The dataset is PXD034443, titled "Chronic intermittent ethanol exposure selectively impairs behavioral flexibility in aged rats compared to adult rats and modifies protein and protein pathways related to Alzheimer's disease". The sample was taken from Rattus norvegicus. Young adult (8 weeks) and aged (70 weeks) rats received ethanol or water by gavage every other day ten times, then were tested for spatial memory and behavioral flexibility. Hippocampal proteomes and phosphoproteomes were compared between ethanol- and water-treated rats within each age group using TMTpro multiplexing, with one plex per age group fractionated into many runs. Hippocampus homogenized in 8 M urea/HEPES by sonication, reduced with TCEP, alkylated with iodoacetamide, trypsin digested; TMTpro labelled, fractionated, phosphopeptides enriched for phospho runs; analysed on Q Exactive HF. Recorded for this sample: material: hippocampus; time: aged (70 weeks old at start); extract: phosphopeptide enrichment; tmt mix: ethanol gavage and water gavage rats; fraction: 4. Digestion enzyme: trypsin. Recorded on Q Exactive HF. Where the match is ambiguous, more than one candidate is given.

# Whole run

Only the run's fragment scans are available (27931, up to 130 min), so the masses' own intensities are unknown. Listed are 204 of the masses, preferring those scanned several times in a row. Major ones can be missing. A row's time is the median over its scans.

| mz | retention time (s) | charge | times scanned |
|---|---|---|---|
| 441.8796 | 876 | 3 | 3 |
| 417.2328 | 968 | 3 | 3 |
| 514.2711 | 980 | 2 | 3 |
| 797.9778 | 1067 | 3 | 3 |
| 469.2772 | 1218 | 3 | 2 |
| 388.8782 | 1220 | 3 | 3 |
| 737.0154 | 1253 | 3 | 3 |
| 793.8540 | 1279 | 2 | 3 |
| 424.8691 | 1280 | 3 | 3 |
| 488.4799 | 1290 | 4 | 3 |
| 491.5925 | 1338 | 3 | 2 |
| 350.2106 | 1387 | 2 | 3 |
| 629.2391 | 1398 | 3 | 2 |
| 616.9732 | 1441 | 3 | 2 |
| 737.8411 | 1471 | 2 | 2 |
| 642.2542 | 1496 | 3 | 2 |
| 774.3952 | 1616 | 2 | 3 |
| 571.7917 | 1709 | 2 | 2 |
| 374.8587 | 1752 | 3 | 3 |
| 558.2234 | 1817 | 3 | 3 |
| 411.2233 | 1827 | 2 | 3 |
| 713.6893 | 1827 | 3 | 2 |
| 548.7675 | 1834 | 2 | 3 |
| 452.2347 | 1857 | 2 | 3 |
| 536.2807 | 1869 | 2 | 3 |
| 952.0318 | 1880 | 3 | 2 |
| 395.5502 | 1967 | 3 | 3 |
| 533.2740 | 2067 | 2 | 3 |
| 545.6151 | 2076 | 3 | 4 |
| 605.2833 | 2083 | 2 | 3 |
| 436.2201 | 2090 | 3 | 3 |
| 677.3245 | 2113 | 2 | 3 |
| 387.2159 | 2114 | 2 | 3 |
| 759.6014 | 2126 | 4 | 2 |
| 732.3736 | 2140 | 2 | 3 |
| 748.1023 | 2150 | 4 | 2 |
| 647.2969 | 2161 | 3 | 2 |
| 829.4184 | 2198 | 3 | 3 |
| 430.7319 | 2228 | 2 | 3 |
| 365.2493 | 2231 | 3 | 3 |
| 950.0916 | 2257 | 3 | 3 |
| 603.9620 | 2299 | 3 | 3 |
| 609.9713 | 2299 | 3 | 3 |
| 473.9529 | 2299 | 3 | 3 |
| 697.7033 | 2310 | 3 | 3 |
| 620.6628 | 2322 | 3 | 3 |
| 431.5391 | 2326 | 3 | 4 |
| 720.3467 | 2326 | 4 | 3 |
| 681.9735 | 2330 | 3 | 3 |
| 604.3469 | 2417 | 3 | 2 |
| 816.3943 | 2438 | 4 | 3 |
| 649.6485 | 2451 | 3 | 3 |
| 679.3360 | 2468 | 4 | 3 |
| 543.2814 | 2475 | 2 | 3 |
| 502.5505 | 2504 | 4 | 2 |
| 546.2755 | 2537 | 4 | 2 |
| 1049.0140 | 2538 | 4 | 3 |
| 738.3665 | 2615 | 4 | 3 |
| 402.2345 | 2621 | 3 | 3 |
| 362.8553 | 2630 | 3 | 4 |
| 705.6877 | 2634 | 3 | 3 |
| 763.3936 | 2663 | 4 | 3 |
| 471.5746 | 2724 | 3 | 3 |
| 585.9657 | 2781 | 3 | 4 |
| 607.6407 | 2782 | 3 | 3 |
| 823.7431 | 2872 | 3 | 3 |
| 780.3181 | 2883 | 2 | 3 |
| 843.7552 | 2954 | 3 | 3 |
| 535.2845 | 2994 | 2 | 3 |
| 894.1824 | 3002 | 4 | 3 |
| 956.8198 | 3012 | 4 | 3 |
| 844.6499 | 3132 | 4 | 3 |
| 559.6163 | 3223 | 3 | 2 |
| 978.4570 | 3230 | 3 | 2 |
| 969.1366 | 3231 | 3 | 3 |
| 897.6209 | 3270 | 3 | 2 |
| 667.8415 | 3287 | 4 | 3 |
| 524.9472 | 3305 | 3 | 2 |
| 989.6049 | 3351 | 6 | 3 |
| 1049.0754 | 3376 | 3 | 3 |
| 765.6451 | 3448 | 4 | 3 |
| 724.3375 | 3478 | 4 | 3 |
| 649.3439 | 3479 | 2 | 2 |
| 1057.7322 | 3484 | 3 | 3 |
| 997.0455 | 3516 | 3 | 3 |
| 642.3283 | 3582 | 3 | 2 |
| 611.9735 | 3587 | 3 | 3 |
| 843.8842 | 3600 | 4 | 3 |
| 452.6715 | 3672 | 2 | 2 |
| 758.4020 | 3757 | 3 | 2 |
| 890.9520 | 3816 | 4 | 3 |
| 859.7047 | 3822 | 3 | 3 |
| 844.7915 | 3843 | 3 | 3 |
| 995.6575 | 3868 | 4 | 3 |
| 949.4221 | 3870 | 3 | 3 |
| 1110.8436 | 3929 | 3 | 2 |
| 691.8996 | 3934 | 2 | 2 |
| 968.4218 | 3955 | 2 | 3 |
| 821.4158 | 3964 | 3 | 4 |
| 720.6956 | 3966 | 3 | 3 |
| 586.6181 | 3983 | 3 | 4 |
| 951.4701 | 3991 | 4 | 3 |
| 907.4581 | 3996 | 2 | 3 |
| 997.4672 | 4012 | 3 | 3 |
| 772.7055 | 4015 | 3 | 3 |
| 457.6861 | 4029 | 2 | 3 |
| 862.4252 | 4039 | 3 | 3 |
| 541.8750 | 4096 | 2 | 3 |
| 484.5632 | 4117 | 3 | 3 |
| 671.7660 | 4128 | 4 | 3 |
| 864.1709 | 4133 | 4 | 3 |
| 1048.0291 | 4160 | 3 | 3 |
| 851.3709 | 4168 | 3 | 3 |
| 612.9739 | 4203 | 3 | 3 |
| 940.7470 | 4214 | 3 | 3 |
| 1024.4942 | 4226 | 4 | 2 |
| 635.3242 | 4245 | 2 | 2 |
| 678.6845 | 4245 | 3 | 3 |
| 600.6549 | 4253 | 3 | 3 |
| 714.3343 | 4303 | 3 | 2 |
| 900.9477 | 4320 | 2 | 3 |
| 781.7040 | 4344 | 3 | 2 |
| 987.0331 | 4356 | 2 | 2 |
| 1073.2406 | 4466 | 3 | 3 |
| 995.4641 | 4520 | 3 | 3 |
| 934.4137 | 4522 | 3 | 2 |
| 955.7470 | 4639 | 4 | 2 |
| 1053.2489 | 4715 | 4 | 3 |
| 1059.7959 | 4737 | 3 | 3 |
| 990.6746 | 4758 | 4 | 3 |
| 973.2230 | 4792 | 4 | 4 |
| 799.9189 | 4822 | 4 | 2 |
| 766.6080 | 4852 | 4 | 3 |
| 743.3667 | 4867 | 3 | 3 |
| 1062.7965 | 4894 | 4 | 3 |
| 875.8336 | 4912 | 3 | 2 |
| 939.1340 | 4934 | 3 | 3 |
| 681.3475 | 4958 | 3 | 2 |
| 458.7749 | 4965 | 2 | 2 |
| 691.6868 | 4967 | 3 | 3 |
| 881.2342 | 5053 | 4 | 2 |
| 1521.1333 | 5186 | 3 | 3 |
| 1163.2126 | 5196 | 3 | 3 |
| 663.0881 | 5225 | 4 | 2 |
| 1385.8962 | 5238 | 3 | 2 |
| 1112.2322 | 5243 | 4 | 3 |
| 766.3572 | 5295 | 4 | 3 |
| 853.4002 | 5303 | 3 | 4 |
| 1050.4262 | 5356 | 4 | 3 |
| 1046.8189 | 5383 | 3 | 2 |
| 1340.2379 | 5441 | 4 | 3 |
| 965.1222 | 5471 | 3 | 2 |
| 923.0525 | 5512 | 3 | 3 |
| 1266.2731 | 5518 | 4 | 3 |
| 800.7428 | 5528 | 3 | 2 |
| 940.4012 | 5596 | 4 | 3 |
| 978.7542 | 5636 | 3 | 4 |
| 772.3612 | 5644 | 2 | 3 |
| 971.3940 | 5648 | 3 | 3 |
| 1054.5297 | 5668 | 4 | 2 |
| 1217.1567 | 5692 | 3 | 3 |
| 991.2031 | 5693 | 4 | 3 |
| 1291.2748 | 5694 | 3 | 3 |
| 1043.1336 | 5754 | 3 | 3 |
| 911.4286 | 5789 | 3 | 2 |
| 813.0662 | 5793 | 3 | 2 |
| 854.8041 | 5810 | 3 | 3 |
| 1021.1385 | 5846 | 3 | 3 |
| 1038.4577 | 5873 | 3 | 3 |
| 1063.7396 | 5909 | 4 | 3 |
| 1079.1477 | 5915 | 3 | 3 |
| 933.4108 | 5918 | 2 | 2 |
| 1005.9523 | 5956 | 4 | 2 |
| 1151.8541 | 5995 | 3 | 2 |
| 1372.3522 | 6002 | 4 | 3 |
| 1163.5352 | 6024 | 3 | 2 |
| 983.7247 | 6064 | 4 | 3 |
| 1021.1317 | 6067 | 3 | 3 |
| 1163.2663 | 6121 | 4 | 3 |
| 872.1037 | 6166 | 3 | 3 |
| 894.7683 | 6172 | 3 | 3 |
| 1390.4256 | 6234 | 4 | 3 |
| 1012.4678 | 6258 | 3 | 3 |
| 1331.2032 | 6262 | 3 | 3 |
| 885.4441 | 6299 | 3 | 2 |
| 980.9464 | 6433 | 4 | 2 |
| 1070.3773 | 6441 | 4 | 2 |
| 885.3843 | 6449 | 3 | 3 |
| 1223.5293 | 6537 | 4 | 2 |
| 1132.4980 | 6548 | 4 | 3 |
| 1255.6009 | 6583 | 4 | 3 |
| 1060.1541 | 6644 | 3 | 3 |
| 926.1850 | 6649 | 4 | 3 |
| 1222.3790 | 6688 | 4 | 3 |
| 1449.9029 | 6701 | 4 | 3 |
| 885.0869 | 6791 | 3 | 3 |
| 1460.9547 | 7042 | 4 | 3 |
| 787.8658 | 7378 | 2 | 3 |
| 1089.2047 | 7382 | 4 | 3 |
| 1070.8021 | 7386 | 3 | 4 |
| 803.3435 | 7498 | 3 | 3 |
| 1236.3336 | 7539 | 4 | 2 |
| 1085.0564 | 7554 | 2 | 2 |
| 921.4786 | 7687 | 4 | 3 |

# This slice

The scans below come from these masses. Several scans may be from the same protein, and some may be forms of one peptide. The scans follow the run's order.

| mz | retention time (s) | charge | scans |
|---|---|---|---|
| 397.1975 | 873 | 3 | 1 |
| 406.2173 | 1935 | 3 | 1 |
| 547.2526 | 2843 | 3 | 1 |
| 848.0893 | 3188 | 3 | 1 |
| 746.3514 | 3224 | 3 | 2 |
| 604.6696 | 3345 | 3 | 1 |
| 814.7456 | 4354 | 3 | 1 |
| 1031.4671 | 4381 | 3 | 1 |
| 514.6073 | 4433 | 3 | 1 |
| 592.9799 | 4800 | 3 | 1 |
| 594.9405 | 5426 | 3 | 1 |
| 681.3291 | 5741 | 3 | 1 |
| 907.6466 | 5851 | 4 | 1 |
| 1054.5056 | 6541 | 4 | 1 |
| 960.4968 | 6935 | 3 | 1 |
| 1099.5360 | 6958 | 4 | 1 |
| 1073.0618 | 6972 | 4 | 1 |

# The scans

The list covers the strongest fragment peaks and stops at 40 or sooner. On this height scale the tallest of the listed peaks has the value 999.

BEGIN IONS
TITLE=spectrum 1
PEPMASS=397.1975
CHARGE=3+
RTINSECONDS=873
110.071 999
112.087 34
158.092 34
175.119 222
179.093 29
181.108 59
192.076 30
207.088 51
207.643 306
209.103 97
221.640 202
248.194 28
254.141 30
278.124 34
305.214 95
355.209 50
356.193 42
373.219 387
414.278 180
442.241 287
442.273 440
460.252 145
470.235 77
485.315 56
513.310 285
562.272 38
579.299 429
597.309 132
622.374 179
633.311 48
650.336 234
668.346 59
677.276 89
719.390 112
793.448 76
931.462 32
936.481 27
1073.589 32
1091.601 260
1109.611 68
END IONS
Shortlist:
* (+304.21)-HAHS(+79.97)PTR (confidence 99%)
Source protein: FHF complex subunit HOOK-interacting protein 1B (Fhip1b, Q66H54)
Assigned peaks: imm. H at 110.071, imm. R-NH3 at 112.087, y1-NH3+ at 158.092, y1+ at 175.119, int AH-CO at 181.108, int AH at 209.103, b1++ at 221.640, cleaved tag at 305.214, y3-H2O+ at 355.209, y3-NH3+ at 356.193, y3+ at 373.219, a1+ at 414.278, y4-H3PO4+ at 442.241, b1+ at 442.273, a2+ at 485.315, b2+ at 513.310, y5-H3PO4+ at 579.299, a3+ at 622.374, y6-H3PO4+ at 650.336, y5+ at 677.276, b4-H3PO4+ at 719.390

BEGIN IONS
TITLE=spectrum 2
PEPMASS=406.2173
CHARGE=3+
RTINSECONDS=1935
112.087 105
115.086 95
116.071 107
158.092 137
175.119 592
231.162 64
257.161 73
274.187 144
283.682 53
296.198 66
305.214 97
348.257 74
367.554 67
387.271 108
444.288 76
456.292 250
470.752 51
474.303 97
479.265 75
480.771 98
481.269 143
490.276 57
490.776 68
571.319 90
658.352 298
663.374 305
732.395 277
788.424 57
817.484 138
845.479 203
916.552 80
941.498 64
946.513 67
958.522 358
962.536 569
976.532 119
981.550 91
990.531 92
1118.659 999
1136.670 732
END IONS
Shortlist:
* (+304.21)-RSDS(+79.97)LVR (confidence 95%)
Source protein: FHF complex subunit HOOK-interacting protein 1B (Fhip1b, Q66H54)
Assigned peaks: imm. R-NH3 at 112.087, y1-NH3+ at 158.092, y1+ at 175.119, b1++ at 231.162, y2-NH3+ at 257.161, y2+ at 274.187, cleaved tag at 305.214, y3+ at 387.271, y4-H3PO4+ at 456.292, y5-H3PO4+ at 571.319, y6-H3PO4+ at 658.352, b3+ at 663.374, b4-H3PO4+ at 732.395, b5-H3PO4+ at 845.479

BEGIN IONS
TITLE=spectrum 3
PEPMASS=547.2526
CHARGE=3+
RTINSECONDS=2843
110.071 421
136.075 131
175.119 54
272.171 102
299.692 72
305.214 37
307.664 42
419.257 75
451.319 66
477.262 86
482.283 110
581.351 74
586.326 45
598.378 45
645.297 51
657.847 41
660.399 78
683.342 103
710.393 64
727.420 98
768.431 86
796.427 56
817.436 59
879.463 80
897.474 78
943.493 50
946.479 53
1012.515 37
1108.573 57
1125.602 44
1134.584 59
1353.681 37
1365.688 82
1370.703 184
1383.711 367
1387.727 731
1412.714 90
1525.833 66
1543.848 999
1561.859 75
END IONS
Shortlist:
* (+304.21)-GDHS(+79.97)LTPGTHYA (confidence 55%)
* (+304.21)-GDHSLT(+79.97)PGTHYA (confidence 35%)
Too few site-determining ions to place the modification firmly.
Source protein: Calcium release-activated calcium channel protein 1 (Orai1, Q5M848)
Assigned peaks (first sequence): imm. H at 110.071, imm. Y at 136.075, cleaved tag at 305.214, b3++ at 307.664, b2+ at 477.262, a3+ at 586.326, y6+ at 645.297, b4-H3PO4+ at 683.342, b5-H3PO4+ at 796.427, b6-H3PO4+ at 897.474

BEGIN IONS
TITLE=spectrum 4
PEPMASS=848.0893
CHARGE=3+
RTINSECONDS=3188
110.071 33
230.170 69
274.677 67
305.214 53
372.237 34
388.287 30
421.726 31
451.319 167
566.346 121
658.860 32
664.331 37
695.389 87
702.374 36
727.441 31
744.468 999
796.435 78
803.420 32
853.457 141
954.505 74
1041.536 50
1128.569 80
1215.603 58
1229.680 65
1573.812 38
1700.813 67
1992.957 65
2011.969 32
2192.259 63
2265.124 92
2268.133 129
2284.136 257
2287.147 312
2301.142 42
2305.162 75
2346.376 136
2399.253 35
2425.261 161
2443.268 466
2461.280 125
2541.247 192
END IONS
Shortlist:
* (+304.21)-SRLT(+79.97)PTSAESSSTGTEDK(+304.21) (confidence 90%)
* (+304.21)-S(+79.97)RLTPTSAESSSTGTEDK(+304.21) (confidence 5%)
Too few site-determining ions to place the modification firmly.
Source protein: Sequestosome-1 (Sqstm1, O08623)
Assigned peaks (first sequence): b2++ at 274.677, cleaved tag at 305.214, b4++ at 421.726, y1+ at 451.319, y2+ at 566.346, b10-H3PO4++ at 658.860, b9++ at 664.331, y3+ at 695.389, b11-H3PO4++ at 702.374, b4-H3PO4+ at 744.468, y4+ at 796.435, y5+ at 853.457, y6+ at 954.505, y7+ at 1041.536, y8+ at 1128.569, y9+ at 1215.603, b9-H3PO4+ at 1229.680, y14+ at 1700.813

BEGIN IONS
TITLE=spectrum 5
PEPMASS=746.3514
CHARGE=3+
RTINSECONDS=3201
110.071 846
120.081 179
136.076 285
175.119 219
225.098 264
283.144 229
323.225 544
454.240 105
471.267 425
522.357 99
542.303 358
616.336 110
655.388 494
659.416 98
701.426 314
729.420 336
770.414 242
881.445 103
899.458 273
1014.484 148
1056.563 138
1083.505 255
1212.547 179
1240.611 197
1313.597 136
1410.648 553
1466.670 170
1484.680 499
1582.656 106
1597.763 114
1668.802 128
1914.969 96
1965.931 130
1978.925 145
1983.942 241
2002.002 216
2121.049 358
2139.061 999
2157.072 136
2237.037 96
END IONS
Shortlist:
* (+304.21)-HSSLPTES(+79.97)DEDIAPAQR (confidence 99%)
Source protein: AP-3 complex subunit delta-1 (Ap3d1, F7F0K5)
Assigned peaks: imm. H at 110.071, y1+ at 175.119, y4-NH3+ at 454.240, y4+ at 471.267, y5+ at 542.303, b3+ at 616.336, y6+ at 655.388, a4+ at 701.426, b4+ at 729.420, y7+ at 770.414, y8-H2O+ at 881.445, y8+ at 899.458, y9+ at 1014.484, b7+ at 1056.563, y10-H3PO4+ at 1083.505, y11-H3PO4+ at 1212.547, b9-H3PO4+ at 1240.611, y12-H3PO4+ at 1313.597, y13-H3PO4+ at 1410.648, b11-H3PO4+ at 1484.680, b11+ at 1582.656, b12-H3PO4+ at 1597.763, b13-H3PO4+ at 1668.802, prec+ at 2237.037

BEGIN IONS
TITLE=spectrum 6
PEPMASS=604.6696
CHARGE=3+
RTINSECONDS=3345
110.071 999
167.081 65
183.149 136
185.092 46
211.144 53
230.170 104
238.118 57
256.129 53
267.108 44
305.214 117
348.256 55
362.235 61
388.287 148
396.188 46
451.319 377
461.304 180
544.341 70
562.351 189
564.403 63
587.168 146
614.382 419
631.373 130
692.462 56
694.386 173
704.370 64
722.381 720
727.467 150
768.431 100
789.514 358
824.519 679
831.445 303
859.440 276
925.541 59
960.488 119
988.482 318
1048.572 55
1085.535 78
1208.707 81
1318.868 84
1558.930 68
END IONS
Shortlist:
* (+304.21)-GVTC(+57.02)HEPLYK(+304.21) (confidence 99%)
Source protein: Contactin-associated protein 1 (Cntnap1, P97846)
Assigned peaks: imm. H at 110.071, int PL-CO at 183.149, int PL at 211.144, int HE at 267.108, cleaved tag at 305.214, b1+ at 362.235, y1+ at 451.319, b2+ at 461.304, b3-H2O+ at 544.341, b3+ at 562.351, y2+ at 614.382, a4+ at 694.386, b4-H2O+ at 704.370, b4+ at 722.381, y3+ at 727.467, y4+ at 824.519, a5+ at 831.445, b5+ at 859.440, a6+ at 960.488, b6+ at 988.482, b7+ at 1085.535

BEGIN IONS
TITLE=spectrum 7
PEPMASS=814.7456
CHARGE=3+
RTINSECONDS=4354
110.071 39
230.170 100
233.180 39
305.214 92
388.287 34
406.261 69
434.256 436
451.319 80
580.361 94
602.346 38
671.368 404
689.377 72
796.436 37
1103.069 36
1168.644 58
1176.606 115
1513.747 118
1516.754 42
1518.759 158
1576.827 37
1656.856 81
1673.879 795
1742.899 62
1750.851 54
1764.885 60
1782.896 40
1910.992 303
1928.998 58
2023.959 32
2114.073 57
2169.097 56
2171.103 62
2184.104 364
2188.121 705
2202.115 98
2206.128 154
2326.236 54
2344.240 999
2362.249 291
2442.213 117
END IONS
Shortlist:
* (+304.21)-EPAS(+79.97)PPFRPGPETDEK(+304.21) (confidence 99%)
Source protein: Semaphorin 4C (Sema4c, A0A096MJS2)
Assigned peaks: cleaved tag at 305.214, a1+ at 406.261, b1+ at 434.256, y1+ at 451.319, y2+ at 580.361, b3+ at 602.346, b4-H3PO4+ at 671.368, y4+ at 796.436, b8-H3PO4+ at 1168.644, y8+ at 1176.606, y11+ at 1576.827, y12-NH3+ at 1656.856, y12+ at 1673.879, y13-H3PO4+ at 1742.899, b14-H3PO4+ at 1764.885, y15-H3PO4+ at 1910.992, prec+ at 2442.213

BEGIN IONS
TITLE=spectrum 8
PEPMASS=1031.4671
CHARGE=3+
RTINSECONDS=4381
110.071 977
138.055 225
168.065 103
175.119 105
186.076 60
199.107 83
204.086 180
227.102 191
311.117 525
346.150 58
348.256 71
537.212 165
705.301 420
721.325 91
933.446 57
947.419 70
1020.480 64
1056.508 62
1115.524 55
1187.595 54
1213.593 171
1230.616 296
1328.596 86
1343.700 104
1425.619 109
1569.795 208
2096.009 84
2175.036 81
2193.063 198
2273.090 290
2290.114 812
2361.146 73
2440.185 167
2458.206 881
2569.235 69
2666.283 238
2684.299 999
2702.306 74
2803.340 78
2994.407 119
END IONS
Shortlist:
* (+42.01)-MHPEPAPPPNNSNPELPLSGGSSTS(+79.97)GSRR (confidence 20%)
* (+42.01)-MHPEPAPPPNNSNPELPLSGGSS(+79.97)TSGSRR (confidence 20%)
* (+42.01)-MHPEPAPPPNNSNPELPLSGGS(+79.97)STSGSRR (confidence 20%)
* (+42.01)-MHPEPAPPPNNSNPELPLSGGSSTSGS(+79.97)RR (confidence 15%)
Too few site-determining ions to place the modification firmly.
Source protein: Calcium release-activated calcium channel protein 1 (Orai1, Q5M848), if the peptide is right
Assigned peaks (first sequence): imm. H at 110.071, y1+ at 175.119, int PE-CO at 199.107, int PE at 227.102, b2+ at 311.117, b4+ at 537.212, b6+ at 705.301, y10-H3PO4+ at 933.446, y11-H3PO4+ at 1020.480, y13-H3PO4+ at 1230.616, y13+ at 1328.596, y14-H3PO4+ at 1343.700, b13+ at 1425.619, y16-H3PO4+ at 1569.795, y21-H3PO4+ at 2096.009, y22-H3PO4+ at 2193.063, y23-H3PO4+ at 2290.114, y24-H3PO4+ at 2361.146, y25-H3PO4+ at 2458.206, y27-H3PO4+ at 2684.299

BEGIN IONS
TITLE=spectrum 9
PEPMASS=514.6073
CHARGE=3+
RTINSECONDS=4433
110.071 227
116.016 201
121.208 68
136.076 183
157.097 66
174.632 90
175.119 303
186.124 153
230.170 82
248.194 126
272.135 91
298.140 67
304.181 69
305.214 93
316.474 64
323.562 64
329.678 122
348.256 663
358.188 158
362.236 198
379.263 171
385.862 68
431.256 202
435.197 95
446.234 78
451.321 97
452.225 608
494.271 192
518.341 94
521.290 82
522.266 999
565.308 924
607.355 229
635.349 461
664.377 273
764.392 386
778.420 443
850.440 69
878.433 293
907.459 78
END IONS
Shortlist:
* (+304.21)-GC(+57.02)IENVIYNR (confidence 99%)
Source protein: Contactin-associated protein 1 (Cntnap1, P97846)
Assigned peaks: imm. Y at 136.076, y1+ at 175.119, y2-NH3+ at 272.135, cleaved tag at 305.214, b1+ at 362.236, y3-NH3+ at 435.197, y3+ at 452.225, a2+ at 494.271, b2+ at 522.266, y4+ at 565.308, a3+ at 607.355, b3+ at 635.349, y5+ at 664.377, b4+ at 764.392, y6+ at 778.420, a5+ at 850.440, b5+ at 878.433, y7+ at 907.459

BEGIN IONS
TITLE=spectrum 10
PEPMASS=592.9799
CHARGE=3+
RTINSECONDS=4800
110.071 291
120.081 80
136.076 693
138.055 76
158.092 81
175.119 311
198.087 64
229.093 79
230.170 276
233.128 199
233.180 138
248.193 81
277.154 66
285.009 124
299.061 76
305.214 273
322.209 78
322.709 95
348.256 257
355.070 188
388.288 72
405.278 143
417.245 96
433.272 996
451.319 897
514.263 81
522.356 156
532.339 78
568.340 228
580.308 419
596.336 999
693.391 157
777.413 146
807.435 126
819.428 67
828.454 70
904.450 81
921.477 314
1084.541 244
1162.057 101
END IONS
Shortlist:
* (+304.21)-QYPYNNLYLER (confidence 99%)
Source protein: NADH dehydrogenase [ubiquinone] 1 beta subcomplex subunit 8, mitochondrial (Ndufb8, B2RYS8)
Assigned peaks: imm. Y at 136.076, y1-NH3+ at 158.092, y1+ at 175.119, int NN at 229.093, int LY at 277.154, cleaved tag at 305.214, a1+ at 405.278, y3+ at 417.245, b1+ at 433.272, a2+ at 568.340, y4+ at 580.308, b2+ at 596.336, b3+ at 693.391, y6+ at 807.435, y7-NH3+ at 904.450, y7+ at 921.477, b6+ at 1084.541

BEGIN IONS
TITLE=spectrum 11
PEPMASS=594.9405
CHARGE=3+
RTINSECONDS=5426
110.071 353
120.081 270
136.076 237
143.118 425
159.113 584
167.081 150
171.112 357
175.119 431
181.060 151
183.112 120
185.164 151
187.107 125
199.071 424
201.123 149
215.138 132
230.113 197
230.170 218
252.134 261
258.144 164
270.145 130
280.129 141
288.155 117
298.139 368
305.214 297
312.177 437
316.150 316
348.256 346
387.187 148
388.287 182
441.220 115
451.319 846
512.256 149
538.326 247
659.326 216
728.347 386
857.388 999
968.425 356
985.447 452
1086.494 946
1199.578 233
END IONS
Shortlist:
* (+42.01)-SSVAVLTQES(+79.97)FAEHR (confidence 99%)
Source protein: Vigilin (Hdlbp, Q9Z1A6)
Assigned peaks: imm. H at 110.071, imm. F at 120.081, int VA-CO at 143.118, int SV-CO at 159.113, int VA at 171.112, y1+ at 175.119, int SV at 187.107, b2-H2O+ at 199.071, int LT at 215.138, int TQ at 230.113, int SVA at 258.144, a3+ at 288.155, b3-H2O+ at 298.139, y2+ at 312.177, b3+ at 316.150, b4+ at 387.187, y3+ at 441.220, y4+ at 512.256, y5+ at 659.326, y6-H3PO4+ at 728.347, y7-H3PO4+ at 857.388, y8-H3PO4+ at 985.447, y9-H3PO4+ at 1086.494, y10-H3PO4+ at 1199.578

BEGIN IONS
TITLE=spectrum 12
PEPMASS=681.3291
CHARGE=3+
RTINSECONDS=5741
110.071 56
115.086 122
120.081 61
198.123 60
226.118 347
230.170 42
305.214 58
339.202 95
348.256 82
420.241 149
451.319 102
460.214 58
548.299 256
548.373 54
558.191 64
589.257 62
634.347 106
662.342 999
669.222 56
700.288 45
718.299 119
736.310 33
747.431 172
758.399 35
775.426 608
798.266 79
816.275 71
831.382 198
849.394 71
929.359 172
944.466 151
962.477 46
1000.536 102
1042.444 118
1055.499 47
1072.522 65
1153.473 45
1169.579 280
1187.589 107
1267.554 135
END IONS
Shortlist:
* (+304.21)-DQNLPQILEESRS(+79.97)E (confidence 70%)
* (+304.21)-DQNLPQILEES(+79.97)RSE (confidence 25%)
Too few site-determining ions to place the modification firmly.
Source protein: Contactin-associated protein 1 (Cntnap1, P97846)
Assigned peaks (first sequence): int PQ-CO at 198.123, int PQ at 226.118, cleaved tag at 305.214, int LPQ at 339.202, b1+ at 420.241, y4-H3PO4+ at 460.214, b2+ at 548.299, y4+ at 558.191, y5-H3PO4+ at 589.257, a3+ at 634.347, b3+ at 662.342, y5-H2O+ at 669.222, y6-H3PO4+ at 718.299, a4+ at 747.431, b4-NH3+ at 758.399, b4+ at 775.426, y6-H2O+ at 798.266, y6+ at 816.275, y7-H3PO4+ at 831.382, y7+ at 929.359, y8-H3PO4+ at 944.466, b6+ at 1000.536, y8+ at 1042.444, y9-H3PO4+ at 1072.522, y9-NH3+ at 1153.473, y10-H3PO4+ at 1169.579, y10+ at 1267.554

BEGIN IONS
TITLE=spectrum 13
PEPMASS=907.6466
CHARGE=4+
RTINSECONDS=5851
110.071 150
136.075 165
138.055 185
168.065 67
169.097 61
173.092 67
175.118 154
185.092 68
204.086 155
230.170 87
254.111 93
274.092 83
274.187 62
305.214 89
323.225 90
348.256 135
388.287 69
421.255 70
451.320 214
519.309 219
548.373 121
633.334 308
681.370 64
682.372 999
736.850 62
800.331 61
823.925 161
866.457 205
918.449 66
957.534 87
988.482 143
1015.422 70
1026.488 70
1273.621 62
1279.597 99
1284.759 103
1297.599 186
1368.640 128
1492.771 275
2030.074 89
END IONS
Shortlist:
* (+304.21)-DVYPSC(+57.02)STTAASTVGNSSS(+79.97)PSTASQS(+79.97)PDFVR (confidence 30%)
* (+304.21)-DVYPSC(+57.02)S(+79.97)TTAASTVGNSSSPSTASQS(+79.97)PDFVR (confidence 15%)
* (+304.21)-DVYPSC(+57.02)STTAAS(+79.97)TVGNSSSPSTASQS(+79.97)PDFVR (confidence 10%)
* (+304.21)-DVYPSC(+57.02)STTAASTVGNS(+79.97)SSPSTASQS(+79.97)PDFVR (confidence 10%)
Too few site-determining ions to place the modification firmly.
Source protein: F-box protein 38 (Fbxo38, D3ZIK8), if the peptide is right
Assigned peaks (first sequence): imm. Y at 136.075, int TA at 173.092, y1+ at 175.118, int PS at 185.092, y2+ at 274.187, cleaved tag at 305.214, y3+ at 421.255, b2+ at 519.309, y5+ at 633.334, b3+ at 682.372, y6+ at 800.331, b5+ at 866.457, y9-H3PO4+ at 988.482, y8+ at 1015.422, b6+ at 1026.488, y12-H3PO4+ at 1273.621, b9-H2O+ at 1297.599, b10-H2O+ at 1368.640

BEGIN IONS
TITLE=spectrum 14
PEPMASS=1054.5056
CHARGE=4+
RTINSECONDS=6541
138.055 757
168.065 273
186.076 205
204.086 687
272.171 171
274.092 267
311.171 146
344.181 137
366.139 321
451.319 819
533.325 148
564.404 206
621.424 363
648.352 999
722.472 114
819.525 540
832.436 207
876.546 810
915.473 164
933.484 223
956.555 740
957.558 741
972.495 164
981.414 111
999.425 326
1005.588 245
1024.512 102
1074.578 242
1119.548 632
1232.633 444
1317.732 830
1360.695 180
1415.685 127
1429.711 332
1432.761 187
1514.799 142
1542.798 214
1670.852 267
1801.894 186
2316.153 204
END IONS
Shortlist:
* (+304.21)-EVDPSTGELQS(+79.97)LQMPESEGPSSLDPSQEGPTGLK(+304.21) (confidence 85%)
Source protein: Sequestosome-1 (Sqstm1, O08623)
Assigned peaks: y1+ at 451.319, b2+ at 533.325, y2+ at 564.404, y3+ at 621.424, b3+ at 648.352, y4+ at 722.472, y5+ at 819.525, b5+ at 832.436, y6+ at 876.546, b6-H2O+ at 915.473, b6+ at 933.484, b7-H2O+ at 972.495, y7+ at 1005.588, b8+ at 1119.548, b9+ at 1232.633, y10+ at 1317.732, b10+ at 1360.695, b11-H3PO4+ at 1429.711, y11+ at 1432.761, b12-H3PO4+ at 1542.798, b13-H3PO4+ at 1670.852, b14-H3PO4+ at 1801.894, y20+ at 2316.153

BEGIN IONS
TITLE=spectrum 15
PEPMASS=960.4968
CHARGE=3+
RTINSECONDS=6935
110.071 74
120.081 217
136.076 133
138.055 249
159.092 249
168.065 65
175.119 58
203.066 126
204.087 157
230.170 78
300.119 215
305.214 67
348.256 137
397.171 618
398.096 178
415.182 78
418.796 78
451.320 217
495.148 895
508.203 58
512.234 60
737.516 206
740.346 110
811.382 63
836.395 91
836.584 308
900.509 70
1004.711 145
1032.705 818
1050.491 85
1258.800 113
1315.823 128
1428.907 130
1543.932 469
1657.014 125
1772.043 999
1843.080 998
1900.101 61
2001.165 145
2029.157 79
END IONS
Shortlist:
* (+304.21)-K(+304.21)VPVPEGLDLDAWINEPPS(+79.97)D (confidence 99%)
Source protein: AP-3 complex subunit delta-1 (Ap3d1, F7F0K5)
Assigned peaks: imm. W at 159.092, y2-H3PO4+ at 203.066, y3-H3PO4+ at 300.119, cleaved tag at 305.214, y4-H3PO4+ at 397.171, y3+ at 398.096, int EGLD at 415.182, b2++ at 418.796, y4+ at 495.148, int PEGLD at 512.234, b1+ at 737.516, b2+ at 836.584, a4+ at 1004.711, b4+ at 1032.705, b6+ at 1258.800, b7+ at 1315.823, b8+ at 1428.907, b9+ at 1543.932, b10+ at 1657.014, b11+ at 1772.043, b12+ at 1843.080, a13+ at 2001.165, b13+ at 2029.157

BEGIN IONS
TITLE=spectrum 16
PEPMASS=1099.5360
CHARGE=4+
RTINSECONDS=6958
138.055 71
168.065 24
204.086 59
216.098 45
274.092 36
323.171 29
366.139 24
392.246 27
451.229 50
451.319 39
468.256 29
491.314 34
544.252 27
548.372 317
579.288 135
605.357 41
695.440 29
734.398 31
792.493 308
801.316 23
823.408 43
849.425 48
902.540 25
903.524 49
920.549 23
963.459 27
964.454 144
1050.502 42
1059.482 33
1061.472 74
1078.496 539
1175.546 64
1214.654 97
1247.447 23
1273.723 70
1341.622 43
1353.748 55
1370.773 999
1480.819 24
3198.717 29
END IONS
Shortlist:
* (+304.21)-SVNEDDNPPS(+79.97)PIGGDMMDSLISQLQPPQQQPFPK(+304.21) (confidence 75%)
* (+304.21)-SVNEDDNPPSPIGGDMMDS(+79.97)LISQLQPPQQQPFPK(+304.21) (confidence 5%)
* (+304.21)-SVNEDDNPPSPIGGDMMDSLIS(+79.97)QLQPPQQQPFPK(+304.21) (confidence 5%)
Too few site-determining ions to place the modification firmly.
Source protein: Mediator of RNA polymerase II transcription subunit 14 (Med14, D4A020)
Assigned peaks (first sequence): int SQ at 216.098, int QPP at 323.171, b1+ at 392.246, int QPPQ at 451.229, y1+ at 451.319, b2+ at 491.314, y2+ at 548.372, int PPQQQ at 579.288, b3+ at 605.357, y3+ at 695.440, b4+ at 734.398, y4+ at 792.493, b5+ at 849.425, y5-NH3+ at 903.524, y5+ at 920.549, b6+ at 964.454, a7+ at 1050.502, b7-NH3+ at 1061.472, b7+ at 1078.496, b8+ at 1175.546, y8+ at 1273.723, b10-H3PO4+ at 1341.622, y9-NH3+ at 1353.748, y9+ at 1370.773

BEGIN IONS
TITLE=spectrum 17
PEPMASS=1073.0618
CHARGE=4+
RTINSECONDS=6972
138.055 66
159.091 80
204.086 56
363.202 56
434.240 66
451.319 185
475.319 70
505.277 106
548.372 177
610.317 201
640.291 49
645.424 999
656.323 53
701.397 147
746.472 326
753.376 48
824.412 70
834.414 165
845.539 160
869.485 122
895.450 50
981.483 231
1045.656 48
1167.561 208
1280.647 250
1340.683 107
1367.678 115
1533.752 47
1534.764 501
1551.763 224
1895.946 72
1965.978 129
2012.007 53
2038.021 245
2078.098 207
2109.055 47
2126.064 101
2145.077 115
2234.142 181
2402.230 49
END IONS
Shortlist:
* (+304.21)-GEDLDFWLSTT(+79.97)PPPAAAPVPAPSTEGLAASIVTPPK(+304.21) (confidence 45%)
* (+304.21)-GEDLDFWLSTTPPPAAAPVPAPS(+79.97)TEGLAASIVTPPK(+304.21) (confidence 15%)
* (+304.21)-GEDLDFWLSTTPPPAAAPVPAPSTEGLAAS(+79.97)IVTPPK(+304.21) (confidence 10%)
* (+304.21)-GEDLDFWLSTTPPPAAAPVPAPST(+79.97)EGLAASIVTPPK(+304.21) (confidence 10%)
Too few site-determining ions to place the modification firmly.
Source protein: AP-3 complex subunit delta-1 (Ap3d1, F7F0K5), if the peptide is right
Assigned peaks (first sequence): imm. W at 159.091, int PPPA at 363.202, int PPPAA at 434.240, y1+ at 451.319, int PPPAAA at 505.277, y2+ at 548.372, y3+ at 645.424, y4+ at 746.472, b5+ at 834.414, y5+ at 845.539, b6+ at 981.483, y7+ at 1045.656, b7+ at 1167.561, b8+ at 1280.647, b9+ at 1367.678, b11-H3PO4+ at 1551.763

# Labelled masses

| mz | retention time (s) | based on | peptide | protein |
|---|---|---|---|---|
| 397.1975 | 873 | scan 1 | (+304.21)-HAHS(+79.97)PTR | Fhip1b |
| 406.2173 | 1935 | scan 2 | (+304.21)-RSDS(+79.97)LVR | Fhip1b |
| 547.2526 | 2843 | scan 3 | (+304.21)-GDHS(+79.97)LTPGTHYA (site uncertain) | Orai1 |
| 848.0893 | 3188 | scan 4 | (+304.21)-SRLT(+79.97)PTSAESSSTGTEDK(+304.21) (site uncertain) | Sqstm1 |
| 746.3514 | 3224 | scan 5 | (+304.21)-HSSLPTES(+79.97)DEDIAPAQR | Ap3d1 |
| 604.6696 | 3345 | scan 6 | (+304.21)-GVTC(+57.02)HEPLYK(+304.21) | Cntnap1 |
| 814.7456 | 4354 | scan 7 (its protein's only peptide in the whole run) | (+304.21)-EPAS(+79.97)PPFRPGPETDEK(+304.21) | Sema4c (rests on one peptide) |
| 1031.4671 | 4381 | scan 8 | (+42.01)-MHPEPAPPPNNSNPELPLSGGSSTS(+79.97)GSRR (only a guess) | Orai1, if the peptide is right |
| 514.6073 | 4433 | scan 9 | (+304.21)-GC(+57.02)IENVIYNR | Cntnap1 |
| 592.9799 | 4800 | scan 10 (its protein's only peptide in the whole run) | (+304.21)-QYPYNNLYLER | Ndufb8 (rests on one peptide) |
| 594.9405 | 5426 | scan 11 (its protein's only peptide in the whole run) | (+42.01)-SSVAVLTQES(+79.97)FAEHR | Hdlbp (rests on one peptide) |
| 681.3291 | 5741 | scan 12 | (+304.21)-DQNLPQILEESRS(+79.97)E (site uncertain) | Cntnap1 |
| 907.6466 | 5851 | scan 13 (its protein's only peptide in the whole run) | (+304.21)-DVYPSC(+57.02)STTAASTVGNSSS(+79.97)PSTASQS(+79.97)PDFVR (only a guess) | Fbxo38, if the peptide is right (rests on one peptide) |
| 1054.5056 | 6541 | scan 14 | (+304.21)-EVDPSTGELQS(+79.97)LQMPESEGPSSLDPSQEGPTGLK(+304.21) | Sqstm1 |
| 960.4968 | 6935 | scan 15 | (+304.21)-K(+304.21)VPVPEGLDLDAWINEPPS(+79.97)D | Ap3d1 |
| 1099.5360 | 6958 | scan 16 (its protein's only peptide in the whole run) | (+304.21)-SVNEDDNPPS(+79.97)PIGGDMMDSLISQLQPPQQQPFPK(+304.21) (site uncertain) | Med14 (rests on one peptide) |
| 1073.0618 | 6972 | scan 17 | (+304.21)-GEDLDFWLSTT(+79.97)PPPAAAPVPAPSTEGLAASIVTPPK(+304.21) (only a guess) | Ap3d1, if the peptide is right |

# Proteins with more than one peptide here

- Scans 1 and 2: 2 peptides of FHF complex subunit HOOK-interacting protein 1B (Fhip1b, Q66H54). These scans cover residues 668-674 and 687-693 of its 791 residues.
- Scans 4 and 14: 2 peptides of Sequestosome-1 (Sqstm1, O08623). These scans cover residues 263-280 and 344-377 of its 439 residues.
- Scans 5 and 15: 2 peptides of AP-3 complex subunit delta-1 (Ap3d1, F7F0K5). These scans cover residues 614-633 and 753-769 of its 1204 residues. Scan 17 may belong here too.
- Scans 6, 9 and 12: 3 peptides of Contactin-associated protein 1 (Cntnap1, P97846). These scans cover residues 323-332, 574-583 and 1368-1381 of its 1381 residues.